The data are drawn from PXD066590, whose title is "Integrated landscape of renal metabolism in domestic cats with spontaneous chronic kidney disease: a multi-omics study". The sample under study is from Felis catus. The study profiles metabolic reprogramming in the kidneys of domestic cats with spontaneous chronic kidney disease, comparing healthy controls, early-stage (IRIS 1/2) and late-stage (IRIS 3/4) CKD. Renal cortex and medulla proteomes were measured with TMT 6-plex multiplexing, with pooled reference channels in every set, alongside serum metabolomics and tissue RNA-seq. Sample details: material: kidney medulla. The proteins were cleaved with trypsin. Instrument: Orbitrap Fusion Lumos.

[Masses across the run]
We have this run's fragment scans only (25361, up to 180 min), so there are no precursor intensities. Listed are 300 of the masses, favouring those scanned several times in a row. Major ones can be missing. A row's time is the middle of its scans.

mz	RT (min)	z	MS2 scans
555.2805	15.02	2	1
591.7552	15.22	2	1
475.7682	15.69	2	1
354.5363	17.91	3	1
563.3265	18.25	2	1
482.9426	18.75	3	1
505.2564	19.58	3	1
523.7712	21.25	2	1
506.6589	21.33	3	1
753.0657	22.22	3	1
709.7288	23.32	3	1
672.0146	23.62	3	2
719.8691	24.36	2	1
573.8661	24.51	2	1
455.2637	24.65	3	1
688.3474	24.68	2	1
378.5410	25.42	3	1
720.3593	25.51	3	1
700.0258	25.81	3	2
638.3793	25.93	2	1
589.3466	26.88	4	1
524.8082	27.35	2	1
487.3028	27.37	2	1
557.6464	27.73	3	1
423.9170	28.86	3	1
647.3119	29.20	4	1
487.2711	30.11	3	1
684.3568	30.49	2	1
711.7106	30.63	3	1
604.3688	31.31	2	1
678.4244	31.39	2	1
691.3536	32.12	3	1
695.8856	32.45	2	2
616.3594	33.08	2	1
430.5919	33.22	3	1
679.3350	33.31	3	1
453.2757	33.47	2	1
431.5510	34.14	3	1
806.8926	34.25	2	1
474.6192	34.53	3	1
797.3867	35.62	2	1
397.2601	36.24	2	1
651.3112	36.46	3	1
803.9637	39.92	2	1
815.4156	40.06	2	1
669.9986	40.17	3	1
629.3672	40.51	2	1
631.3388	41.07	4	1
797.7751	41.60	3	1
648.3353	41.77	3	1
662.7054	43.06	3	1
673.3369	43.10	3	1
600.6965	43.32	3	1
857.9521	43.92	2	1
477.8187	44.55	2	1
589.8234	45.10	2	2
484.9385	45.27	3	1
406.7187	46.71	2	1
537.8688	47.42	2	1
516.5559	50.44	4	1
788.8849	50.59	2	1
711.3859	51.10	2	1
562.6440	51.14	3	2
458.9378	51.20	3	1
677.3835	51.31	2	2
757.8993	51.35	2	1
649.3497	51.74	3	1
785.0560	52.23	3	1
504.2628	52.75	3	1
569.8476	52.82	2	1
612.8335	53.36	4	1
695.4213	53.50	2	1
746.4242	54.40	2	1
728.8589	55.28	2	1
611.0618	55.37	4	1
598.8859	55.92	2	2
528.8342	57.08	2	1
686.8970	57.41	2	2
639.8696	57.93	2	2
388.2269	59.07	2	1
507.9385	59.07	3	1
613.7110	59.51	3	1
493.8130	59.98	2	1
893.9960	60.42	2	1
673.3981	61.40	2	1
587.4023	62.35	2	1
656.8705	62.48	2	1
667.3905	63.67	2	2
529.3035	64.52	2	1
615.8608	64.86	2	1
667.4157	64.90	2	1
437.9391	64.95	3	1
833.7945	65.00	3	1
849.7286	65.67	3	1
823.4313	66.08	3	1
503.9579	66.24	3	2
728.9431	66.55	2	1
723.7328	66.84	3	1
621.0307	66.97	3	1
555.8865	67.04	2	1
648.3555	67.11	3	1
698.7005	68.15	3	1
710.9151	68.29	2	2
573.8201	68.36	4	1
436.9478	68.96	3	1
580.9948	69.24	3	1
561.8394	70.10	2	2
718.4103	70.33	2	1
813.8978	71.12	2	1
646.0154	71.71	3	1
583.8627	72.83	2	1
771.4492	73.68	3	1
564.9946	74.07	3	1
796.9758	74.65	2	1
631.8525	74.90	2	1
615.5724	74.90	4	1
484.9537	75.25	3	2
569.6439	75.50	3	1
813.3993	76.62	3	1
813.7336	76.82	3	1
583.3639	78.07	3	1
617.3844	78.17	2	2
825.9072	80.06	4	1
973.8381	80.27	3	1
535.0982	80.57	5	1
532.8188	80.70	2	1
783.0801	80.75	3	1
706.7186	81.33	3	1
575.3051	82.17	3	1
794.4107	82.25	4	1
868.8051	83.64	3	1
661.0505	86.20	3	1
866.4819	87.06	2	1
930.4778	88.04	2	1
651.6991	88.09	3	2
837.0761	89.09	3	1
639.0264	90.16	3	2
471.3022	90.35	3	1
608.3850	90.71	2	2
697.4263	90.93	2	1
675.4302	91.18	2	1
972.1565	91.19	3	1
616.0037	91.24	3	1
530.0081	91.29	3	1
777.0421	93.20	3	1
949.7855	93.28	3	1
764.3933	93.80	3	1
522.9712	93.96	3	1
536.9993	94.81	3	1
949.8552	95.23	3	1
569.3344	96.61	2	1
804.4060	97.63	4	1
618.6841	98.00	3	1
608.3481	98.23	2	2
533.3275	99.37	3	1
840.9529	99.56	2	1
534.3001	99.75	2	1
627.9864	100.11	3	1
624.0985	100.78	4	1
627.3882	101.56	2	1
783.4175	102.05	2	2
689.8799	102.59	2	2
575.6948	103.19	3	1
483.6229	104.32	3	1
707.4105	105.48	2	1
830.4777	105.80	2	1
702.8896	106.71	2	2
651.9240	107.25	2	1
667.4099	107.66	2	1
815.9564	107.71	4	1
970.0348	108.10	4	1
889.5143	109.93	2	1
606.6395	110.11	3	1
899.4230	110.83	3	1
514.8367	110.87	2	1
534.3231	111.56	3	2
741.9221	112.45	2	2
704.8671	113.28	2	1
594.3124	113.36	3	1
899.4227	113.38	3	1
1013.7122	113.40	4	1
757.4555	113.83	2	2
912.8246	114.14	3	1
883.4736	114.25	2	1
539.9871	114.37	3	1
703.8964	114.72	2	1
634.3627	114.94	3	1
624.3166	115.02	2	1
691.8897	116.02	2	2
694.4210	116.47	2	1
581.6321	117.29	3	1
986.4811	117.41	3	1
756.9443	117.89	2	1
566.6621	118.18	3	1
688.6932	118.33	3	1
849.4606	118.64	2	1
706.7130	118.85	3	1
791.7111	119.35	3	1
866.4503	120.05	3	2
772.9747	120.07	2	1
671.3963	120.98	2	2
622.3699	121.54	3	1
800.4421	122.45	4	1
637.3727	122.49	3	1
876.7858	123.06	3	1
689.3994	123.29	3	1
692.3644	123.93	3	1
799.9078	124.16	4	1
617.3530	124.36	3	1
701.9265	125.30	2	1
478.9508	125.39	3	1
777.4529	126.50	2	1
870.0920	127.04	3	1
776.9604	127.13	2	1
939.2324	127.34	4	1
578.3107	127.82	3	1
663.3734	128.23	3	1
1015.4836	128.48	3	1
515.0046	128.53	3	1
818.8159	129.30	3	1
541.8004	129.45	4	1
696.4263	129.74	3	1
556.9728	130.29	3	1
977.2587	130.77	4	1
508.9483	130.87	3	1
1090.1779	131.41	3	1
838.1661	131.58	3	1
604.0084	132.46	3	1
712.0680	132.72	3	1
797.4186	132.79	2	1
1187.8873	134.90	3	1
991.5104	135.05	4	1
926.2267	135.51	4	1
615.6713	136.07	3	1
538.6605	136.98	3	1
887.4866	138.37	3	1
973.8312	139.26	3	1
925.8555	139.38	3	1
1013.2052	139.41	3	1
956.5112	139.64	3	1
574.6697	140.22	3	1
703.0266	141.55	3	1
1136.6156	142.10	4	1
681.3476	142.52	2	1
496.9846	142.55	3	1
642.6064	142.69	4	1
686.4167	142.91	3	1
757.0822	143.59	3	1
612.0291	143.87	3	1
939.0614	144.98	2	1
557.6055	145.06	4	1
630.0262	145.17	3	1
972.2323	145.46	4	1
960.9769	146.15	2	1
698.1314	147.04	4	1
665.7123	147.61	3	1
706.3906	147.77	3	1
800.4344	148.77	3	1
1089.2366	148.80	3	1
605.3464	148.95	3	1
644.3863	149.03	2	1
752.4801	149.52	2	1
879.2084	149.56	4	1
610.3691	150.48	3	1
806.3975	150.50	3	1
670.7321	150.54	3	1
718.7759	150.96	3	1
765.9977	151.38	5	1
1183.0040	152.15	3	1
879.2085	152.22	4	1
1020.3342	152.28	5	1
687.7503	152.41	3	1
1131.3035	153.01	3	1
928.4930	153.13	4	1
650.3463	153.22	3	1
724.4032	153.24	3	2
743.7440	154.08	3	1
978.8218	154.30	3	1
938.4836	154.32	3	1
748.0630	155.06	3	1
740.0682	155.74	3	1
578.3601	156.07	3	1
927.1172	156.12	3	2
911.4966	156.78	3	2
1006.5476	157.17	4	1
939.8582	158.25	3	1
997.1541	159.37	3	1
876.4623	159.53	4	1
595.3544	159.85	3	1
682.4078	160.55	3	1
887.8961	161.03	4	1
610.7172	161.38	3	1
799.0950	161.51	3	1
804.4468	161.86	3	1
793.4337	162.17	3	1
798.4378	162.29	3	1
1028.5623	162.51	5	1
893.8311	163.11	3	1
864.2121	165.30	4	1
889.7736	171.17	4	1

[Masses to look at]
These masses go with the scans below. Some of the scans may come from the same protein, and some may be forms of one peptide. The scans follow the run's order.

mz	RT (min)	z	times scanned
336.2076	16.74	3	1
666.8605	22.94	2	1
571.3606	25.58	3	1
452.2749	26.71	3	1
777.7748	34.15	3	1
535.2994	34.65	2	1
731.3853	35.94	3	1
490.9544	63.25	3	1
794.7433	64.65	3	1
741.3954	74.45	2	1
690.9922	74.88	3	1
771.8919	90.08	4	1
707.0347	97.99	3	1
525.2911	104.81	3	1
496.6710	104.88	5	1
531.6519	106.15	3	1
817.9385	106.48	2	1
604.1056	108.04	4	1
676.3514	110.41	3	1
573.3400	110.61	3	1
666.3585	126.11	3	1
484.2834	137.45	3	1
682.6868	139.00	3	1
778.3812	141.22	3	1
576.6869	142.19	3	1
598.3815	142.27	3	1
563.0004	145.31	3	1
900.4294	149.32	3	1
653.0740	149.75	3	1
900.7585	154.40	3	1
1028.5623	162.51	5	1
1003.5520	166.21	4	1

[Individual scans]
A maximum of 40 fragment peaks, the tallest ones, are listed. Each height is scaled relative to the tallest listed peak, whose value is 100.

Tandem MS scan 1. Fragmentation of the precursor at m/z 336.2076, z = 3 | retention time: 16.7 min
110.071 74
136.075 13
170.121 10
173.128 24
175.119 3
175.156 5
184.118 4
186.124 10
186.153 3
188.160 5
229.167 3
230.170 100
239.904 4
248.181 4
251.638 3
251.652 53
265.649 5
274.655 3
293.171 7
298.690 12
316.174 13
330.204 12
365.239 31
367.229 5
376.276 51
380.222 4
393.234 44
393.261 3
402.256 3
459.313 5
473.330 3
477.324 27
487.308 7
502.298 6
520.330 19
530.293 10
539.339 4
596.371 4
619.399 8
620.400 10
Leading candidate: no peptide assigned

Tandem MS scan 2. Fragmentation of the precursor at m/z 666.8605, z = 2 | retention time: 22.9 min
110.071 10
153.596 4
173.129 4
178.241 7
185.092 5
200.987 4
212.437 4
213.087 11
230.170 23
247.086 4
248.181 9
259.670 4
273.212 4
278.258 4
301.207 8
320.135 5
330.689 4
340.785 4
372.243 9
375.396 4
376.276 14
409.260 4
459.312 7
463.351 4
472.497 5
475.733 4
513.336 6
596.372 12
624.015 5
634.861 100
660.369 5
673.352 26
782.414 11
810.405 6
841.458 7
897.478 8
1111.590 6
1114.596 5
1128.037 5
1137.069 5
Leading candidate: [+229.1629]-AAWDHM[+15.9949]K[+229.1629] (99%)
From: Ketoreductase domain-containing protein (HSD17B4, A0ABI7YJ45)
Labelled peaks:
376.276,y1
660.369,y3
301.207,b1
372.243,b2
673.352,b4
810.405,b5
459.312,y2-CH4SO
596.372,y3-CH4SO
897.478,y5-CH4SO
273.212,a1
782.414,a5
634.861,p-CH4SO^2
110.071,immonium H
230.170,whole tag

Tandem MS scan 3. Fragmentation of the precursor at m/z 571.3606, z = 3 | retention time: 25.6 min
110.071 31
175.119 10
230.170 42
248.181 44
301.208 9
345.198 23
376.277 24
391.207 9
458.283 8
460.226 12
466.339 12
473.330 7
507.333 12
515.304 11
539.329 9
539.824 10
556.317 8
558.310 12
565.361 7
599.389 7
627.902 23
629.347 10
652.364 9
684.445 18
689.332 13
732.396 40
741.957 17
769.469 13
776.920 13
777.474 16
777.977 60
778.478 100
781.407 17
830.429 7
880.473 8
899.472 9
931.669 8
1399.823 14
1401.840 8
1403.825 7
Leading candidate: [+229.1629]-DIGHEVVK[+229.1629]K[+229.1629] (99%)
From: Ketoreductase domain-containing protein (HSD17B4, A0ABI7YJ45)
Labelled peaks:
376.277,y1
931.669,y4
466.339,y4^2
599.389,y6^2
627.902,y7^2
684.445,y8^2
345.198,b1
458.283,b2
515.304,b3
652.364,b4
781.407,b5
391.207,b5^2
880.473,b6
565.361,p-H2O^3
110.071,immonium H
230.170,whole tag

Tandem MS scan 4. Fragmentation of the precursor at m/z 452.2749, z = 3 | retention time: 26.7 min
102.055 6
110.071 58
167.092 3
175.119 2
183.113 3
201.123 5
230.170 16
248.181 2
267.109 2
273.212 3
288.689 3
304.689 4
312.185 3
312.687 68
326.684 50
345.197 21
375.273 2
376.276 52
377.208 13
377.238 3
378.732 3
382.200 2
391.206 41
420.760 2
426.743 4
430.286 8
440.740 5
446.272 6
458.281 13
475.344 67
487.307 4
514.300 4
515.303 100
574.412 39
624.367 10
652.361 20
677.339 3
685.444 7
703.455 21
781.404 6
Compared with scan 3, the neutral mass is about 357.26 Da lighter. Shared peaks include that scan's b1, b2, b3, b4, b5, b5^2 and y1. Moved by the same mass, divided by the ion's charge: that scan's y4 to 574.412 (y3 here), y6^2 to 420.760 (y5^2 here).
Leading candidate: [+229.1629]-DIGHEVVK[+229.1629] (99%)
From: Ketoreductase domain-containing protein (HSD17B4, A0ABI7YJ45)
Labelled peaks:
376.276,y1
475.344,y2
574.412,y3
703.455,y4
420.760,y5^2
345.197,b1
458.281,b2
515.303,b3
652.361,b4
326.684,b4^2
781.404,b5
391.206,b5^2
440.740,b6^2
685.444,y4-H2O
382.200,b5-H2O^2
430.286,a2
487.307,a3
624.367,a4
446.272,p-H2O^3
267.109,int(HE)
102.055,immonium E
110.071,immonium H
230.170,whole tag

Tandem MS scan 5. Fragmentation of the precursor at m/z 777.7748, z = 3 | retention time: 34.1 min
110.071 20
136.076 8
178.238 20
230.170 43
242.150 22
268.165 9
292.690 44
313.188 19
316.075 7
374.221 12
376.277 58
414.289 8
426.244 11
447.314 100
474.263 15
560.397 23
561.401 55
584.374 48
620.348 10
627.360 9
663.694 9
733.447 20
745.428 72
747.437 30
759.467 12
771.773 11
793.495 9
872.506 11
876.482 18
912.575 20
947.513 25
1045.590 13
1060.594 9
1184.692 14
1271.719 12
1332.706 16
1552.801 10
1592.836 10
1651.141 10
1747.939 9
Leading candidate: LQALK[+229.1629]ESGGASLAEYHAK[+229.1629] (99%)
From: Apolipoprotein A-I (APOA1, A0ABI7YH13)
Labelled peaks:
376.277,y1
447.314,y2
584.374,y3
292.690,y3^2
747.437,y4
374.221,y4^2
876.482,y5
947.513,y6
474.263,y6^2
1060.594,y7
1332.706,y11
1045.590,y16^2
242.150,b2
313.188,b3
912.575,b6
1184.692,b10
1271.719,b11
1747.939,b15
627.360,b11-H2O^2
771.773,p-H2O^3
110.071,immonium H
136.076,immonium Y
230.170,whole tag

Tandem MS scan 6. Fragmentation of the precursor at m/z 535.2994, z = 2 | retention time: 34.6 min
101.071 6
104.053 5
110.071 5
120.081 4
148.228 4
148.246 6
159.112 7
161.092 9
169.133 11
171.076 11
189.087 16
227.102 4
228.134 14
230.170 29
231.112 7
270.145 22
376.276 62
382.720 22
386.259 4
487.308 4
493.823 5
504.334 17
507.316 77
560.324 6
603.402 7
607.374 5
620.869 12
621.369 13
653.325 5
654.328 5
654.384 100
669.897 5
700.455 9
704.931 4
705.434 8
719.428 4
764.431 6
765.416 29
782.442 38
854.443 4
Leading candidate: AAVSSFMK[+229.1629] (30%)
From: LRRC37A/B like protein 1 C-terminal domain-containing protein (A0ABI7XYB2), if the peptide is right
Labelled peaks:
376.276,y1
507.316,y2
654.384,y3
104.053,immonium M
120.081,immonium F
230.170,whole tag

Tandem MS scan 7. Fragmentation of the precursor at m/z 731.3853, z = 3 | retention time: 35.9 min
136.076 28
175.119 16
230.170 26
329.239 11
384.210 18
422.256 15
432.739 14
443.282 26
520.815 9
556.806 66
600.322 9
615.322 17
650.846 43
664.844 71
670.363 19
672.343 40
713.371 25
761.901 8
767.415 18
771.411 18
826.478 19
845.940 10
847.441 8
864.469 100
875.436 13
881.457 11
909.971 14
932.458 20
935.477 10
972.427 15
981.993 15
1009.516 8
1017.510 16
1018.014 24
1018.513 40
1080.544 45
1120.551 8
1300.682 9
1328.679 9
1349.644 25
Leading candidate: [+229.1629]-VNPFRPGDSEPPPAAGAQR (99%)
From: Zyxin (ZYX, A0ABI7YCF8)
Labelled peaks:
175.119,y1
670.363,y7
767.415,y8
384.210,y8^2
864.469,y9
432.739,y9^2
1080.544,y11
1349.644,y14
875.436,y17^2
932.458,y18^2
329.239,b1
443.282,b2
422.256,b5^2
556.806,b8^2
600.322,b9^2
1328.679,b10
664.844,b10^2
713.371,b11^2
761.901,b12^2
845.940,b14^2
881.457,b15^2
909.971,b16^2
1009.516,b18^2
847.441,y9-NH3
826.478,b5-NH3
1300.682,a10
230.170,whole tag

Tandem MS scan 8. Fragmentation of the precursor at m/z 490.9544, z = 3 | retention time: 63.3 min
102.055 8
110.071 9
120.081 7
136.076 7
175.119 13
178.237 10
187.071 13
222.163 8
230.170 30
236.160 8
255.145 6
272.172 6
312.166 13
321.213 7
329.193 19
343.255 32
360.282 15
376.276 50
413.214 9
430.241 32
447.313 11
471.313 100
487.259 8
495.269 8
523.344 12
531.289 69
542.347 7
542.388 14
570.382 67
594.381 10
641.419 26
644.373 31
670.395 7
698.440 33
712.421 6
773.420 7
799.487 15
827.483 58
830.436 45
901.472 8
Leading candidate: [+229.1629]-LQVAGEITTGPR (99%)
From: EF-hand domain-containing protein (SLC25A13, A0ABI7WB65)
Labelled peaks:
175.119,y1
272.172,y2
329.193,y3
430.241,y4
531.289,y5
644.373,y6
773.420,y7
830.436,y8
901.472,y9
343.255,b1
471.313,b2
570.382,b3
641.419,b4
698.440,b5
827.483,b6
255.145,y2-NH3
312.166,y3-NH3
413.214,y4-NH3
542.388,a3
799.487,a6
187.071,int(GE)
102.055,immonium E
230.170,whole tag

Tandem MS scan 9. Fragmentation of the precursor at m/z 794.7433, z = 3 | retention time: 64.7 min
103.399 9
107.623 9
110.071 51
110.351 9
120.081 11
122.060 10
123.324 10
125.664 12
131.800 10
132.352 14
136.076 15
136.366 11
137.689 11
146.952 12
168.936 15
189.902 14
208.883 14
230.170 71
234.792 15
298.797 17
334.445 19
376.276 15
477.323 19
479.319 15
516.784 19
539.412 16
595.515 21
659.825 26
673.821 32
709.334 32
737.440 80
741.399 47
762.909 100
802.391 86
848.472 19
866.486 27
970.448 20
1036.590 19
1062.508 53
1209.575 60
Leading candidate: [+229.1629]-SQNGGEPYFHAVEPYTK[+229.1629] (99%)
From: Signal transducer and activator of transcription (STAT1, A0ABI7ZKF4)
Labelled peaks:
376.276,y1
477.323,y2
737.440,y4
866.486,y5
1036.590,y7
802.391,b6
1062.508,b8
1209.575,b9
673.821,b10^2
709.334,b11^2
848.472,y5-H2O
110.071,immonium H
120.081,immonium F
136.076,immonium Y
230.170,whole tag

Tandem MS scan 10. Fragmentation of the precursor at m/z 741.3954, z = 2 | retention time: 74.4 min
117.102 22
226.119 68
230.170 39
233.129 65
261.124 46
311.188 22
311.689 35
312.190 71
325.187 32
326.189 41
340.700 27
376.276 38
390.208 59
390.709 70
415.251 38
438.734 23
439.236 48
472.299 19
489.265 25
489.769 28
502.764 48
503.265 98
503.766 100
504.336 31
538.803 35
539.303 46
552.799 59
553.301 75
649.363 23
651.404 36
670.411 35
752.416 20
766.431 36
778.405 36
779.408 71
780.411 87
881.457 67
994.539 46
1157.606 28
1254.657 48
Leading candidate: VQPYLDDFQK[+229.1629] (99%)
From: Apolipoprotein A-I (APOA1, A0ABI7YH13)
Labelled peaks:
376.276,y1
504.336,y2
651.404,y3
766.431,y4
881.457,y5
994.539,y6
1157.606,y7
1254.657,y8
325.187,b3
489.265,y6-NH3^2
230.170,whole tag
489.769,y6-NH3^2 isotope

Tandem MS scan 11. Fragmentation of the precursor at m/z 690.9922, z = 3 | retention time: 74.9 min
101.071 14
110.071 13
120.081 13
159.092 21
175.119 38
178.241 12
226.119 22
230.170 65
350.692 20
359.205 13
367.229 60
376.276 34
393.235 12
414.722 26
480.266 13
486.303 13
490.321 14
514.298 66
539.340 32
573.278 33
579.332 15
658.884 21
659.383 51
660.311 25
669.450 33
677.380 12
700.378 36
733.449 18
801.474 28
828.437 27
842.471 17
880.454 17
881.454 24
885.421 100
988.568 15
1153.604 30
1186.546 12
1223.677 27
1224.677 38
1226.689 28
Leading candidate: [+229.1629]-HFWQQDDPQSPWDR (99%)
From: Apolipoprotein A-I (APOA1, A0ABI7YH13)
Labelled peaks:
175.119,y1
573.278,y4
660.311,y5
885.421,y7
367.229,b1
514.298,b2
700.378,b3
350.692,b3^2
828.437,b4
414.722,b4^2
1186.546,b7
486.303,a2
226.119,int(PQ)
101.071,immonium Q
110.071,immonium H
120.081,immonium F
159.092,immonium W
230.170,whole tag

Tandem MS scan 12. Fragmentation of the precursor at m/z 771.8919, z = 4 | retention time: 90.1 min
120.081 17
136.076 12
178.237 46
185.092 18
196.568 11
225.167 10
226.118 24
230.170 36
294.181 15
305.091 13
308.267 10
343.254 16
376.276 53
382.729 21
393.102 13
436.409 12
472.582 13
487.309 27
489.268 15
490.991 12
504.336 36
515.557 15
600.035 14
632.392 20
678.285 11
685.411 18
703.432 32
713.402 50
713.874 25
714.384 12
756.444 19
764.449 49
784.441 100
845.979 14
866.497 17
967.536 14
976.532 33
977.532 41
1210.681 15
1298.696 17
Leading candidate: [+229.1629]-LGSPEAPSSSSTGSPQSPSFTYAQQK[+229.1629] (90%)
From: Zyxin (ZYX, A0ABI7YCF8)
Labelled peaks:
376.276,y1
504.336,y2
632.392,y3
703.432,y4
866.497,y5
967.536,y6
1298.696,y9
343.254,b1
487.309,b3
713.402,b5
784.441,b6
685.411,a5
756.444,a6
185.092,int(SP)
226.118,int(PQ)
120.081,immonium F
136.076,immonium Y
230.170,whole tag

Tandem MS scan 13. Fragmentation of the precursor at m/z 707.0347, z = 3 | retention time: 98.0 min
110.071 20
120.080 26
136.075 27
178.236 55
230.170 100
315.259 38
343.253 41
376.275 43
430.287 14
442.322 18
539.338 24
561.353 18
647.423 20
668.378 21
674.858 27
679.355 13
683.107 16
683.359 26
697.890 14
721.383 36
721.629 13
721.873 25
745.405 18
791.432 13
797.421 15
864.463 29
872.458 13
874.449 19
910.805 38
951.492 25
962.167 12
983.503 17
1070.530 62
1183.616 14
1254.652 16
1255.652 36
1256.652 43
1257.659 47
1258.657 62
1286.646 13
Leading candidate: [+229.1629]-LVSGYDSYGNIC[+57.0215]GQK[+229.1629] (99%)
From: Choline transporter-like protein (SLC44A1, A0ABI7WSL5)
Labelled peaks:
376.275,y1
561.353,y3
721.383,y4
343.253,b1
442.322,b2
864.463,b6
951.492,b7
315.259,a1
136.075,immonium Y
230.170,whole tag
Looks chimeric with: [+229.1629]-ISWEEYK[+229.1629] [z=2] - b2 430.287, y2 539.338, y3 668.378, b4 745.405, y4 797.421, b5 874.449, y5 983.503, y6 1070.530

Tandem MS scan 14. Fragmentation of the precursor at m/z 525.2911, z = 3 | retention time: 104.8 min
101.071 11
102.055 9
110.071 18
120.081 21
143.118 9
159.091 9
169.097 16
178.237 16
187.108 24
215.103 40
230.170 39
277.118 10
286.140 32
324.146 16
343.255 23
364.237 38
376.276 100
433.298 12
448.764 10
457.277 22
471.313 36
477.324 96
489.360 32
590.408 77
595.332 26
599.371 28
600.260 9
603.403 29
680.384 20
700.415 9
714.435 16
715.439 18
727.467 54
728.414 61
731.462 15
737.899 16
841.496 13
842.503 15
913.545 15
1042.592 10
Leading candidate: VDAVFEWHITK[+229.1629] (99%)
From: Ketoreductase domain-containing protein (HSD17B4, A0ABI7YJ45)
Labelled peaks:
376.276,y1
477.324,y2
590.408,y3
727.467,y4
364.237,y4^2
913.545,y5
457.277,y5^2
1042.592,y6
595.332,y7^2
680.384,y9^2
737.899,y10^2
215.103,b2
286.140,b3
448.764,y5-NH3^2
187.108,a2
277.118,int(FE)
324.146,int(WH)
600.260,int(FEWH)
102.055,immonium E
110.071,immonium H
120.081,immonium F
159.091,immonium W
230.170,whole tag

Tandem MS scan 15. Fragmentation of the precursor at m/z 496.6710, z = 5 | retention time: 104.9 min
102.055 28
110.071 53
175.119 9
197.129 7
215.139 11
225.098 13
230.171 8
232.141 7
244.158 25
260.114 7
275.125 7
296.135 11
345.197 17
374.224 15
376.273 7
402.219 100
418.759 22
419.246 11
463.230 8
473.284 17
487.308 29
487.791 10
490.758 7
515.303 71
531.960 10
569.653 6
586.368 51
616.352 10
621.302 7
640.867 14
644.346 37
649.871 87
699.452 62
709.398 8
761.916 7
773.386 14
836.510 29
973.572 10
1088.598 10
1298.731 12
Leading candidate: [+229.1629]-DGIEELASHPLDHHLIQLGR (99%)
From: VWFA domain-containing protein (COL6A6, A0ABI7ZNB0)
Labelled peaks:
175.119,y1
232.141,y2
473.284,y4
586.368,y5
699.452,y6
836.510,y7
418.759,y7^2
973.572,y8
1088.598,y9
1298.731,y11
649.871,y11^2
761.916,y13^2
531.960,y14^3
569.653,y15^3
345.197,b1
402.219,b2
515.303,b3
644.346,b4
773.386,b5
640.867,y11-H2O^2
709.398,y12-H2O^2
374.224,a2
487.308,a3
616.352,a4
225.098,int(SH)
275.125,int(HH)
296.135,int(ASH)
463.230,int(HPLD)
102.055,immonium E
110.071,immonium H
230.171,whole tag

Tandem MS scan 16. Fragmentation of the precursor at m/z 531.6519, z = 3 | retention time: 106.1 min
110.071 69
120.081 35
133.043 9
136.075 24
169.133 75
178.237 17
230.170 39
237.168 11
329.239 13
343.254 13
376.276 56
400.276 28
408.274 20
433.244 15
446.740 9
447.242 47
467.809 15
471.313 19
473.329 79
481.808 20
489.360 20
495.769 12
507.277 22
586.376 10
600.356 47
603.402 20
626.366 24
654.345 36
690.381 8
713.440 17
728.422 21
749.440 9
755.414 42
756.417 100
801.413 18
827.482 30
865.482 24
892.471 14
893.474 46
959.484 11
Leading candidate: [+229.1629]-LQELNYNLK[+229.1629] (99%)
From: Signal transducer and activator of transcription (STAT1, A0ABI7ZKF4)
Labelled peaks:
376.276,y1
489.360,y2
603.402,y3
343.254,b1
471.313,b2
600.356,b3
713.440,b4
827.482,b5
586.376,y3-NH3
749.440,y4-NH3
136.075,immonium Y
230.170,whole tag

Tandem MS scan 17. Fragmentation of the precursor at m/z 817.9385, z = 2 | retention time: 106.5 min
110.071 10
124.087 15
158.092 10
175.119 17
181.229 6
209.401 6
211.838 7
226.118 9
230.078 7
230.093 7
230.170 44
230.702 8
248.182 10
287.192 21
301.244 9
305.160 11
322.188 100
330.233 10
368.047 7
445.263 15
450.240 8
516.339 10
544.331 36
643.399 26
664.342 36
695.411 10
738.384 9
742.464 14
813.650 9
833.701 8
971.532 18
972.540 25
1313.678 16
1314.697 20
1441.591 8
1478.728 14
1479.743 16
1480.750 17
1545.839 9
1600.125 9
Leading candidate: [+229.1629]-GASVVVNDLGGDFR (99%)
From: Ketoreductase domain-containing protein (HSD17B4, A0ABI7YJ45)
Labelled peaks:
175.119,y1
322.188,y2
664.342,y6
287.192,b1
445.263,b3
544.331,b4
643.399,b5
742.464,b6
971.532,b8
1313.678,b12
158.092,y1-NH3
305.160,y2-NH3
330.233,a2
230.078,int(ND)
230.170,whole tag

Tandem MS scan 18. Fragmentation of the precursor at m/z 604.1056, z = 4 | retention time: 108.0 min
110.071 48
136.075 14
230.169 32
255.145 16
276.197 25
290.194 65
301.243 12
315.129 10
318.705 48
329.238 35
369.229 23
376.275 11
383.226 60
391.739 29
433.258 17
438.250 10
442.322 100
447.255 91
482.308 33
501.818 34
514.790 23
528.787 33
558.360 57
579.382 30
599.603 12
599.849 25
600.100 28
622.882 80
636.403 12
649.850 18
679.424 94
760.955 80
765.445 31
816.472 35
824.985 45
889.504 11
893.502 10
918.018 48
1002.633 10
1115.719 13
Leading candidate: [+229.1629]-VLHGEQYLELYK[+229.1629]PLPR (99%)
From: Ketoreductase domain-containing protein (HSD17B4, A0ABI7YJ45)
Labelled peaks:
482.308,y4
1002.633,y6
501.818,y6^2
1115.719,y7
558.360,y7^2
622.882,y8^2
679.424,y9^2
760.955,y10^2
824.985,y11^2
889.504,y12^2
918.018,y13^2
329.238,b1
442.322,b2
579.382,b3
290.194,b3^2
636.403,b4
318.705,b4^2
765.445,b5
383.226,b5^2
893.502,b6
447.255,b6^2
528.787,b7^2
649.850,b9^2
255.145,y2-NH3
816.472,y11-NH3^2
438.250,b6-H2O^2
301.243,a1
599.603,p-H2O^4
599.849,p-NH3^4
315.129,int(GEQ)
110.071,immonium H
136.075,immonium Y
230.169,whole tag
600.100,p-NH3^4 isotope

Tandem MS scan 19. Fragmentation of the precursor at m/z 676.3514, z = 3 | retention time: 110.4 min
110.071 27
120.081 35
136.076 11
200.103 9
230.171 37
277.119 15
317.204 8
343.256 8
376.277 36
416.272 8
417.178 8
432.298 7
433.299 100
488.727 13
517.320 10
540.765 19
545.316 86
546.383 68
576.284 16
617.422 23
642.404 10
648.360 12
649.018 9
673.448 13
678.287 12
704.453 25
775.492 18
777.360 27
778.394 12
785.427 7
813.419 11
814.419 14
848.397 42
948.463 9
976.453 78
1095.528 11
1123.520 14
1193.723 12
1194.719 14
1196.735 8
Leading candidate: DGGREYVAQFEASALGK[+229.1629] (99%)
From: Apolipoprotein A-I (APOA1, A0ABI7YH13)
Labelled peaks:
376.277,y1
433.299,y2
546.383,y3
617.422,y4
704.453,y5
775.492,y6
678.287,b6
777.360,b7
848.397,b8
976.453,b9
488.727,b9^2
1123.520,b10
416.272,y2-NH3
948.463,a9
1095.528,a10
200.103,int(AQ)
277.119,int(FE)
120.081,immonium F
136.076,immonium Y
230.171,whole tag

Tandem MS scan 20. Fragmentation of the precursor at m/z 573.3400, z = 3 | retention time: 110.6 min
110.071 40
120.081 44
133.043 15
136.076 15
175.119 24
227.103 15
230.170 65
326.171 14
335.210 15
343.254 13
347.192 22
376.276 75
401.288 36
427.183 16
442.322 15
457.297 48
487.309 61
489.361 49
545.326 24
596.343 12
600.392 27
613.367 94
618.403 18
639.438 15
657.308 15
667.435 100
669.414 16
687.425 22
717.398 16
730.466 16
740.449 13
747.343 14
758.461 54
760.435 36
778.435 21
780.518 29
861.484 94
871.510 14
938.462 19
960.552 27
Leading candidate: K[+229.1629]ELSAVTFPDIIR (98%)
From: Signal transducer and activator of transcription (STAT1, A0ABI7ZKF4)
Labelled peaks:
175.119,y1
401.288,y3
613.367,y5
760.435,y6
861.484,y7
960.552,y8
487.309,b2
600.392,b3
687.425,b4
758.461,b5
596.343,y5-NH3
669.414,b4-H2O
335.210,b4-H2O^2
740.449,b5-H2O
730.466,a5
326.171,int(PDI)
120.081,immonium F
230.170,whole tag

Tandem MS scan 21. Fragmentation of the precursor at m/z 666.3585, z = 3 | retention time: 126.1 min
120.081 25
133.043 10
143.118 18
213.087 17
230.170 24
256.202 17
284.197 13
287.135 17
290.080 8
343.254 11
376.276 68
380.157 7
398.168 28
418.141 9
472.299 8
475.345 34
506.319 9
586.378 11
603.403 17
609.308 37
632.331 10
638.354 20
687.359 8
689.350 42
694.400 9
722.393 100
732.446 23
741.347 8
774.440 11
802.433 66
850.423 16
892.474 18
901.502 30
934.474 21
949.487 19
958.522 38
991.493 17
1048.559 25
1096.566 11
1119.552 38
Leading candidate: [+229.1629]-EIC[+57.0215]GLVGFC[+57.0215]EQVK[+229.1629] (98%)
From: Prosaposin (PSAP, A0ABI7YHN0)
Labelled peaks:
376.276,y1
475.345,y2
603.403,y3
732.446,y4
892.474,y5
1096.566,y7
472.299,b2
632.331,b3
689.350,b4
802.433,b5
901.502,b6
958.522,b7
586.378,y3-NH3
774.440,a5
290.080,int(C[+57.0215]E)
418.141,int(C[+57.0215]EQ)
120.081,immonium F
133.043,immonium C(cam)
230.170,whole tag

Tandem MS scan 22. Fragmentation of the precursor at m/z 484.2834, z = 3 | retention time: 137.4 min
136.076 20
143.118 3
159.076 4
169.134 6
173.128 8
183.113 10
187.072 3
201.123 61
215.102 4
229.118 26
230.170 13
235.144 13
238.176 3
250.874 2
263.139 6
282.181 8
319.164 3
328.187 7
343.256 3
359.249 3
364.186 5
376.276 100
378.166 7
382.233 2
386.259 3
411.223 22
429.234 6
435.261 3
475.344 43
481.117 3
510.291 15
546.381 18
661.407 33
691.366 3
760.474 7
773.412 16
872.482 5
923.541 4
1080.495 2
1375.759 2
Leading candidate: DLVTVYVDAVK[+229.1629] (99%)
From: Apolipoprotein A-I (APOA1, A0ABI7YH13)
Labelled peaks:
376.276,y1
475.344,y2
238.176,y2^2
546.381,y3
661.407,y4
760.474,y5
923.541,y6
229.118,b2
328.187,b3
429.234,b4
691.366,b6
359.249,y1-NH3
411.223,b4-H2O
510.291,b5-H2O
201.123,a2
159.076,int(DA-CO)
187.072,int(DA)
215.102,int(VD)
235.144,int(VY-CO)
263.139,int(VY)
364.186,int(TVY)
378.166,int(YVD)
136.076,immonium Y
230.170,whole tag

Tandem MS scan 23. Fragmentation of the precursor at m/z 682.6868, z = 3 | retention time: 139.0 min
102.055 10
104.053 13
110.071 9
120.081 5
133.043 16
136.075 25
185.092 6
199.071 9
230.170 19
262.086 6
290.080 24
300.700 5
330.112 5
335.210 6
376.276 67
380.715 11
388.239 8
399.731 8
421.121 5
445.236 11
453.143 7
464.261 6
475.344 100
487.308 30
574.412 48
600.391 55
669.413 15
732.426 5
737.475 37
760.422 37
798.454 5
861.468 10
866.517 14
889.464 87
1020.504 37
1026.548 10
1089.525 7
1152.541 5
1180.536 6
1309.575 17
Leading candidate: [+229.1629]-ASVLC[+57.0215]EMC[+57.0215]EYVVK[+229.1629] (99%)
From: Prosaposin (PSAP, A0ABI7YHN0)
Labelled peaks:
376.276,y1
475.344,y2
574.412,y3
737.475,y4
866.517,y5
1026.548,y6
388.239,b2
487.308,b3
600.391,b4
760.422,b5
889.464,b6
1020.504,b7
1180.536,b8
1309.575,b9
732.426,a5
861.468,a6
1152.541,a8
262.086,int(C[+57.0215]E-CO)
290.080,int(C[+57.0215]E)
421.121,int(C[+57.0215]EM)
453.143,int(C[+57.0215]EY)
102.055,immonium E
104.053,immonium M
133.043,immonium C(cam)
136.075,immonium Y
230.170,whole tag

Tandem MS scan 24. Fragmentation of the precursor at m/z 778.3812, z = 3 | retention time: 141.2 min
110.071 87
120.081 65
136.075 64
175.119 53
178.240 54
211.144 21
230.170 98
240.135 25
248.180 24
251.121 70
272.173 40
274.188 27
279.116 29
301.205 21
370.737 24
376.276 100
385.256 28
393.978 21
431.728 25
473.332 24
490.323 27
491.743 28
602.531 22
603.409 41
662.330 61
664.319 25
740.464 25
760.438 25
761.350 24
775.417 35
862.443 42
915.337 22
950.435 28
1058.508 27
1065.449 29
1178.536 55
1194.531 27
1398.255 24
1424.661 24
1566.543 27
Leading candidate: [+229.1629]-SSSGNISLYC[+57.0215]C[+57.0215]NLFDLPR with an M+1 precursor (90%)
From: Thiopurine S-methyltransferase (TPMT, Q6EIC1)
Labelled peaks:
175.119,y1
272.173,y2
385.256,y3
760.438,y6
1194.531,y9
662.330,b5
775.417,b6
862.443,b7
120.081,immonium F
136.075,immonium Y
230.170,whole tag

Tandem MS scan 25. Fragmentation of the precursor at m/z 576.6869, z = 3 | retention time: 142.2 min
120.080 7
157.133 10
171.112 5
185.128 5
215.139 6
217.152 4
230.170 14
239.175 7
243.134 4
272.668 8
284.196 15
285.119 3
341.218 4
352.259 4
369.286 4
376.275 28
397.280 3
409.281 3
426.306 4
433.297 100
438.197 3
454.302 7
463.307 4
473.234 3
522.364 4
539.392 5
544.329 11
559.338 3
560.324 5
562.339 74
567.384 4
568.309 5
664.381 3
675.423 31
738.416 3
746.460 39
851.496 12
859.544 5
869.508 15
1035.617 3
Leading candidate: LGLLGLSNTIALEGK[+229.1629] (99%)
From: Ketoreductase domain-containing protein (HSD17B4, A0ABI7YJ45)
Labelled peaks:
376.275,y1
433.297,y2
217.152,y2^2
562.339,y3
675.423,y4
746.460,y5
859.544,y6
171.112,b2
284.196,b3
397.280,b4
454.302,b5
567.384,b6
869.508,b9
544.329,y3-H2O
272.668,y3-H2O^2
851.496,b9-H2O
1035.617,b11-H2O
369.286,a4
426.306,a5
539.392,a6
157.133,int(IA-CO)
185.128,int(IA)
215.139,int(TI)
243.134,int(LE)
341.218,int(GLLG)
230.170,whole tag

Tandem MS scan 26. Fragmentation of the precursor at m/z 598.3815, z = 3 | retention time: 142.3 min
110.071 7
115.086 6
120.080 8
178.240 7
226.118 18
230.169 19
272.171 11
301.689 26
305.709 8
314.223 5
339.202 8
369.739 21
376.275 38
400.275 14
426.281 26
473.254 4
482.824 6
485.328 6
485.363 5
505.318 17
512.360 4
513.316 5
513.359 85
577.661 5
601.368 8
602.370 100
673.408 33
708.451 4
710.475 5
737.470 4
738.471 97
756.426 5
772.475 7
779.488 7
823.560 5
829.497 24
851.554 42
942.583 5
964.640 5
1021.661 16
Leading candidate: [+229.1629]-GLLPQLLGVAPEK[+229.1629] (50%) or [+229.1629]-GLIPQLIGVAPEK[+229.1629] (50%)
Mass alone cannot separate the I and L versions.
From: EF-hand domain-containing protein (SLC25A13, A0ABI7WB65)
Labelled peaks under the best match:
376.275,y1
505.318,y2
602.370,y3
301.689,y3^2
673.408,y4
772.475,y5
829.497,y6
942.583,y7
400.275,b2
513.359,b3
738.471,b5
851.554,b6
964.640,b7
1021.661,b8
485.363,a3
710.475,a5
823.560,a6
226.118,int(PQ)
339.202,int(LPQ)
230.169,whole tag

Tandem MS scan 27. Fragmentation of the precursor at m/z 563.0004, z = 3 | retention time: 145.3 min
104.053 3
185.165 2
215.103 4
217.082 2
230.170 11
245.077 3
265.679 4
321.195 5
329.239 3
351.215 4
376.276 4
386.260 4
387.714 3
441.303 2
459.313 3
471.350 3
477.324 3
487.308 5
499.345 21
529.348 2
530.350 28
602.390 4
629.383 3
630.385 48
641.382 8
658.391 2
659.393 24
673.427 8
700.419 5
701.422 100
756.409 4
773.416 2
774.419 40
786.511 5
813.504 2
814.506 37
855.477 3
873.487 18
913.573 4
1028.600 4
Leading candidate: [+229.1629]-VGLMAIVDEAT[-18.0106]K[+229.1629] (90%)
From: Apolipoprotein A-I (APOA1, A0ABI7YH13)
Labelled peaks:
376.276,y1
459.313,y2
530.350,y3
265.679,y3^2
659.393,y4
774.419,y5
387.714,y5^2
873.487,y6
329.239,b1
386.260,b2
499.345,b3
630.385,b4
701.422,b5
814.506,b6
913.573,b7
1028.600,b8
441.303,y2-H2O
641.382,y4-H2O
321.195,y4-H2O^2
756.409,y5-H2O
855.477,y6-H2O
471.350,a3
602.390,a4
673.427,a5
786.511,a6
215.103,int(VD)
217.082,int(DE-CO)
245.077,int(DE)
104.053,immonium M
230.170,whole tag

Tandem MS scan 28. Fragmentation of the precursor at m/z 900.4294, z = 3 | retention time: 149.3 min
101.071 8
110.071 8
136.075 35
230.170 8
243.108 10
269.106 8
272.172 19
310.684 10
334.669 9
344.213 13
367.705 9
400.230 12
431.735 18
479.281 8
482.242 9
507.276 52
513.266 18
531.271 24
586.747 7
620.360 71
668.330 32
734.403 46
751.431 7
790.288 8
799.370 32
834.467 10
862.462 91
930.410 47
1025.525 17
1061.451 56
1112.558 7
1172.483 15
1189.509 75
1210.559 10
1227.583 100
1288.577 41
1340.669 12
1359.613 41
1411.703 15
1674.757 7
Leading candidate: [+229.1629]-NYINQYSDIAVQMMMHMQPR (99%)
From: Prosaposin (PSAP, A0ABI7YHN0)
Labelled peaks:
272.172,y2
400.230,y3
531.271,y4
668.330,y5
334.669,y5^2
799.370,y6
930.410,y7
1061.451,y8
1189.509,y9
1288.577,y10
1359.613,y11
1674.757,y14
344.213,b1
507.276,b2
620.360,b3
734.403,b4
862.462,b5
1025.525,b6
1112.558,b7
1227.583,b8
1340.669,b9
1411.703,b10
1172.483,y9-NH3
586.747,y9-NH3^2
1210.559,b8-NH3
479.281,a2
834.467,a5
243.108,int(NQ)
269.106,int(MH)
101.071,immonium Q
110.071,immonium H
136.075,immonium Y
230.170,whole tag

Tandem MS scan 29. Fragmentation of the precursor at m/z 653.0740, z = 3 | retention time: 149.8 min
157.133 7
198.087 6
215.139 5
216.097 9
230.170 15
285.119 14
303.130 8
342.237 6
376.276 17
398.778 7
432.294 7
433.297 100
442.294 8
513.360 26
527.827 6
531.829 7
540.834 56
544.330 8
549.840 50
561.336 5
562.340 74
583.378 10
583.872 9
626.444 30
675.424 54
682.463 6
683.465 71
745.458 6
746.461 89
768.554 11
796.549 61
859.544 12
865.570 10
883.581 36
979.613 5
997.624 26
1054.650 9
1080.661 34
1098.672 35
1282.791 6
Against scan 25, the neutral mass is about 229.16 Da heavier. The peaks in common include scan 25's y1, y2, y3, y4, y5 and y6. Shifted by that mass: scan 25's b3 to 513.360, b4 to 626.444, b5 to 683.465, b6 to 796.549, b9 to 1098.672.
Leading candidate: [+229.1629]-LGLLGLSNTIALEGK[+229.1629] (99%)
From: Ketoreductase domain-containing protein (HSD17B4, A0ABI7YJ45)
Labelled peaks:
376.276,y1
433.297,y2
562.340,y3
675.424,y4
746.461,y5
859.544,y6
513.360,b3
626.444,b4
683.465,b5
796.549,b6
883.581,b7
997.624,b8
1098.672,b9
1282.791,b11
544.330,y3-H2O
865.570,b7-H2O
979.613,b8-H2O
1080.661,b9-H2O
768.554,a6
198.087,int(NT-H2O)
215.139,int(TI)
216.097,int(NT)
285.119,int(SNT-H2O)
303.130,int(SNT)
230.170,whole tag

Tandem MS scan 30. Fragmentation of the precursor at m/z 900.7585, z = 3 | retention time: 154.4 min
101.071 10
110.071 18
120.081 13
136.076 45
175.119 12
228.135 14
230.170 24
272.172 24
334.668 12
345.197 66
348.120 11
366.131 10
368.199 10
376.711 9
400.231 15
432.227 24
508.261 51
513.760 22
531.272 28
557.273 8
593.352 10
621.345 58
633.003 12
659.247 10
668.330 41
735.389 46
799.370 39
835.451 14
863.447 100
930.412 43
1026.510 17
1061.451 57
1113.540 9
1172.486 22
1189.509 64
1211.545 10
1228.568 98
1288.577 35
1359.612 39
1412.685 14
Compared with scan 28, the neutral mass is about 0.99 Da heavier. Shared peaks include that scan's y5, y5^2, y6, y7, y8, y9, y10 and y11. Shifted by that mass: scan 28's b1 to 345.197, b2 to 508.261, b3 to 621.345, b4 to 735.389, b5 to 863.447.
Leading candidate: [+229.1629]-N[+0.9840]YINQYSDIAVQMMMHMQPR (99%)
From: Prosaposin (PSAP, A0ABI7YHN0)
Labelled peaks:
175.119,y1
272.172,y2
400.231,y3
531.272,y4
668.330,y5
334.668,y5^2
799.370,y6
930.412,y7
1061.451,y8
1189.509,y9
1288.577,y10
1359.612,y11
345.197,b1
508.261,b2
621.345,b3
735.389,b4
863.447,b5
1026.510,b6
1113.540,b7
1228.568,b8
1412.685,b10
1172.486,y9-NH3
1211.545,b8-NH3
593.352,a3
835.451,a5
228.135,int(IN)
348.120,int(YSD-H2O)
366.131,int(YSD)
101.071,immonium Q
110.071,immonium H
136.076,immonium Y
230.170,whole tag

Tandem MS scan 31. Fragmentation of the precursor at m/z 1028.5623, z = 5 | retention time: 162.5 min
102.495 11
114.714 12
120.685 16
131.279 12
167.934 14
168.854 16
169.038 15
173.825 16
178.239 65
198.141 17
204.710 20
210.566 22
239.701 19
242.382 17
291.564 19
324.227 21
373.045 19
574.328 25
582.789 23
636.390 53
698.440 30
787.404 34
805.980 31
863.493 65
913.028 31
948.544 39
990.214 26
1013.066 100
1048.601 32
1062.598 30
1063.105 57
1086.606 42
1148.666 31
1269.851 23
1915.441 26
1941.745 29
Leading candidate: [+229.1629]-QLESNK[+229.1629]IPELDVAEVVAPFMANIPLLLYPQDGPHNEPQPK[+229.1629] (60%)
From: Prosaposin (PSAP, A0ABI7YHN0), if the peptide is right
Labelled peaks:
698.440,y4
636.390,b7^2
805.980,b10^2
863.493,b11^2
913.028,b12^2
948.544,b13^2
1013.066,b14^2
1062.598,b15^2
324.227,int(IPL)
1063.105,b15^2 isotope

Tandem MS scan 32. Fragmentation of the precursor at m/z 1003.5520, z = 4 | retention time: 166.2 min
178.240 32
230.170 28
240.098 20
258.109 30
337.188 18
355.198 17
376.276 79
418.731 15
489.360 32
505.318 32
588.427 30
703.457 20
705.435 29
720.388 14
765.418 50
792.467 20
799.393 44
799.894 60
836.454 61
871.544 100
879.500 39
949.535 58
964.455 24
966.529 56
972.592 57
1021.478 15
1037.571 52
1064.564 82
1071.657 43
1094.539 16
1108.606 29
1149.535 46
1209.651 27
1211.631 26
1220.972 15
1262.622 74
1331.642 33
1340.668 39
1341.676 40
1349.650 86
Leading candidate: [+229.1629]-ASFANEDGQISPGSLLLAGAIAGMPAASLVTPADVIK[+229.1629] (90%)
From: EF-hand domain-containing protein (SLC25A13, A0ABI7WB65)
Labelled peaks:
376.276,y1
489.360,y2
588.427,y3
703.457,y4
871.544,y6
972.592,y7
1071.657,y8
720.388,b5
964.455,b7
1021.478,b8
1149.535,b9
1262.622,b10
1349.650,b11
1331.642,b11-H2O
355.198,int(ISPG)
230.170,whole tag

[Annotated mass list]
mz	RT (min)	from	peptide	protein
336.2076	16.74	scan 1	unassigned	-
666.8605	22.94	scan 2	[+229.1629]-AAWDHM[+15.9949]K[+229.1629]	HSD17B4
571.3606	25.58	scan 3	[+229.1629]-DIGHEVVK[+229.1629]K[+229.1629]	HSD17B4
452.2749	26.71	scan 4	[+229.1629]-DIGHEVVK[+229.1629]	HSD17B4
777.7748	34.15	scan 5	LQALK[+229.1629]ESGGASLAEYHAK[+229.1629]	APOA1
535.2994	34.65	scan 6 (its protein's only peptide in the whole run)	AAVSSFMK[+229.1629] (only a guess)	LRRC37A/B like protein 1 C-terminal domain-containing protein (A0ABI7XYB2), if the peptide is right (rests on one peptide)
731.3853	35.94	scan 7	[+229.1629]-VNPFRPGDSEPPPAAGAQR	ZYX
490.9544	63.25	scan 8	[+229.1629]-LQVAGEITTGPR	SLC25A13
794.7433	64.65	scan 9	[+229.1629]-SQNGGEPYFHAVEPYTK[+229.1629]	STAT1
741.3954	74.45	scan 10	VQPYLDDFQK[+229.1629]	APOA1
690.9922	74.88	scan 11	[+229.1629]-HFWQQDDPQSPWDR	APOA1
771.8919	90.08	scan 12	[+229.1629]-LGSPEAPSSSSTGSPQSPSFTYAQQK[+229.1629]	ZYX
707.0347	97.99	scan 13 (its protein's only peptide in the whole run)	[+229.1629]-LVSGYDSYGNIC[+57.0215]GQK[+229.1629]	SLC44A1 (rests on one peptide)
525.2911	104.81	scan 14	VDAVFEWHITK[+229.1629]	HSD17B4
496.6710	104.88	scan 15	[+229.1629]-DGIEELASHPLDHHLIQLGR	COL6A6
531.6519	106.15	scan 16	[+229.1629]-LQELNYNLK[+229.1629]	STAT1
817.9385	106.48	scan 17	[+229.1629]-GASVVVNDLGGDFR	HSD17B4
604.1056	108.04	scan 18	[+229.1629]-VLHGEQYLELYK[+229.1629]PLPR	HSD17B4
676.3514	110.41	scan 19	DGGREYVAQFEASALGK[+229.1629]	APOA1
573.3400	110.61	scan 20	K[+229.1629]ELSAVTFPDIIR	STAT1
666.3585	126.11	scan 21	[+229.1629]-EIC[+57.0215]GLVGFC[+57.0215]EQVK[+229.1629]	PSAP
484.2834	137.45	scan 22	DLVTVYVDAVK[+229.1629]	APOA1
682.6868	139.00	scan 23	[+229.1629]-ASVLC[+57.0215]EMC[+57.0215]EYVVK[+229.1629]	PSAP
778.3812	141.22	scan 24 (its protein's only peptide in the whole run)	[+229.1629]-SSSGNISLYC[+57.0215]C[+57.0215]NLFDLPR with an M+1 precursor	TPMT (rests on one peptide)
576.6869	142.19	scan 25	LGLLGLSNTIALEGK[+229.1629]	HSD17B4
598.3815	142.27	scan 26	[+229.1629]-GLLPQLLGVAPEK[+229.1629] (I or L uncertain)	SLC25A13
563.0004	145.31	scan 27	[+229.1629]-VGLMAIVDEAT[-18.0106]K[+229.1629]	APOA1
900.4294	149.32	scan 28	[+229.1629]-NYINQYSDIAVQMMMHMQPR	PSAP
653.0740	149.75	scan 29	[+229.1629]-LGLLGLSNTIALEGK[+229.1629]	HSD17B4
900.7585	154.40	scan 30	[+229.1629]-N[+0.9840]YINQYSDIAVQMMMHMQPR	PSAP
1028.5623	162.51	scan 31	[+229.1629]-QLESNK[+229.1629]IPELDVAEVVAPFMANIPLLLYPQDGPHNEPQPK[+229.1629] (uncertain)	PSAP, if the peptide is right
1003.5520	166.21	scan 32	[+229.1629]-ASFANEDGQISPGSLLLAGAIAGMPAASLVTPADVIK[+229.1629]	SLC25A13

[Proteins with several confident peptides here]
- Scans 2, 3, 4, 14, 17, 18, 25 and 29: 7 peptides of Ketoreductase domain-containing protein (HSD17B4, A0ABI7YJ45). These scans cover residues 33-46, 133-139, 169-183, 404-419 and 613-632 of its 712 residues.
- Scans 5, 10, 11, 19, 22 and 27: 6 peptides of Apolipoprotein A-I (APOA1, A0ABI7YH13). These scans cover residues 70-83, 86-113, 170-179, 251-268 and 300-311 of its 316 residues.
- Scans 7 and 12: 2 peptides of Zyxin (ZYX, A0ABI7YCF8). These scans cover residues 372-390 and 636-661 of its 913 residues.
- Scans 8, 26 and 32: 3 peptides of EF-hand domain-containing protein (SLC25A13, A0ABI7WB65). These scans cover residues 409-421, 472-483 and 525-561 of its 691 residues.
- Scans 9, 16 and 20: 3 peptides of Signal transducer and activator of transcription (STAT1, A0ABI7ZKF4). These scans cover residues 486-494 and 755-784 of its 885 residues.
- Scans 21, 23, 28 and 30: 3 peptides of Prosaposin (PSAP, A0ABI7YHN0). These scans cover residues 290-322 and 358-370 of its 571 residues. Scan 31 may belong here too.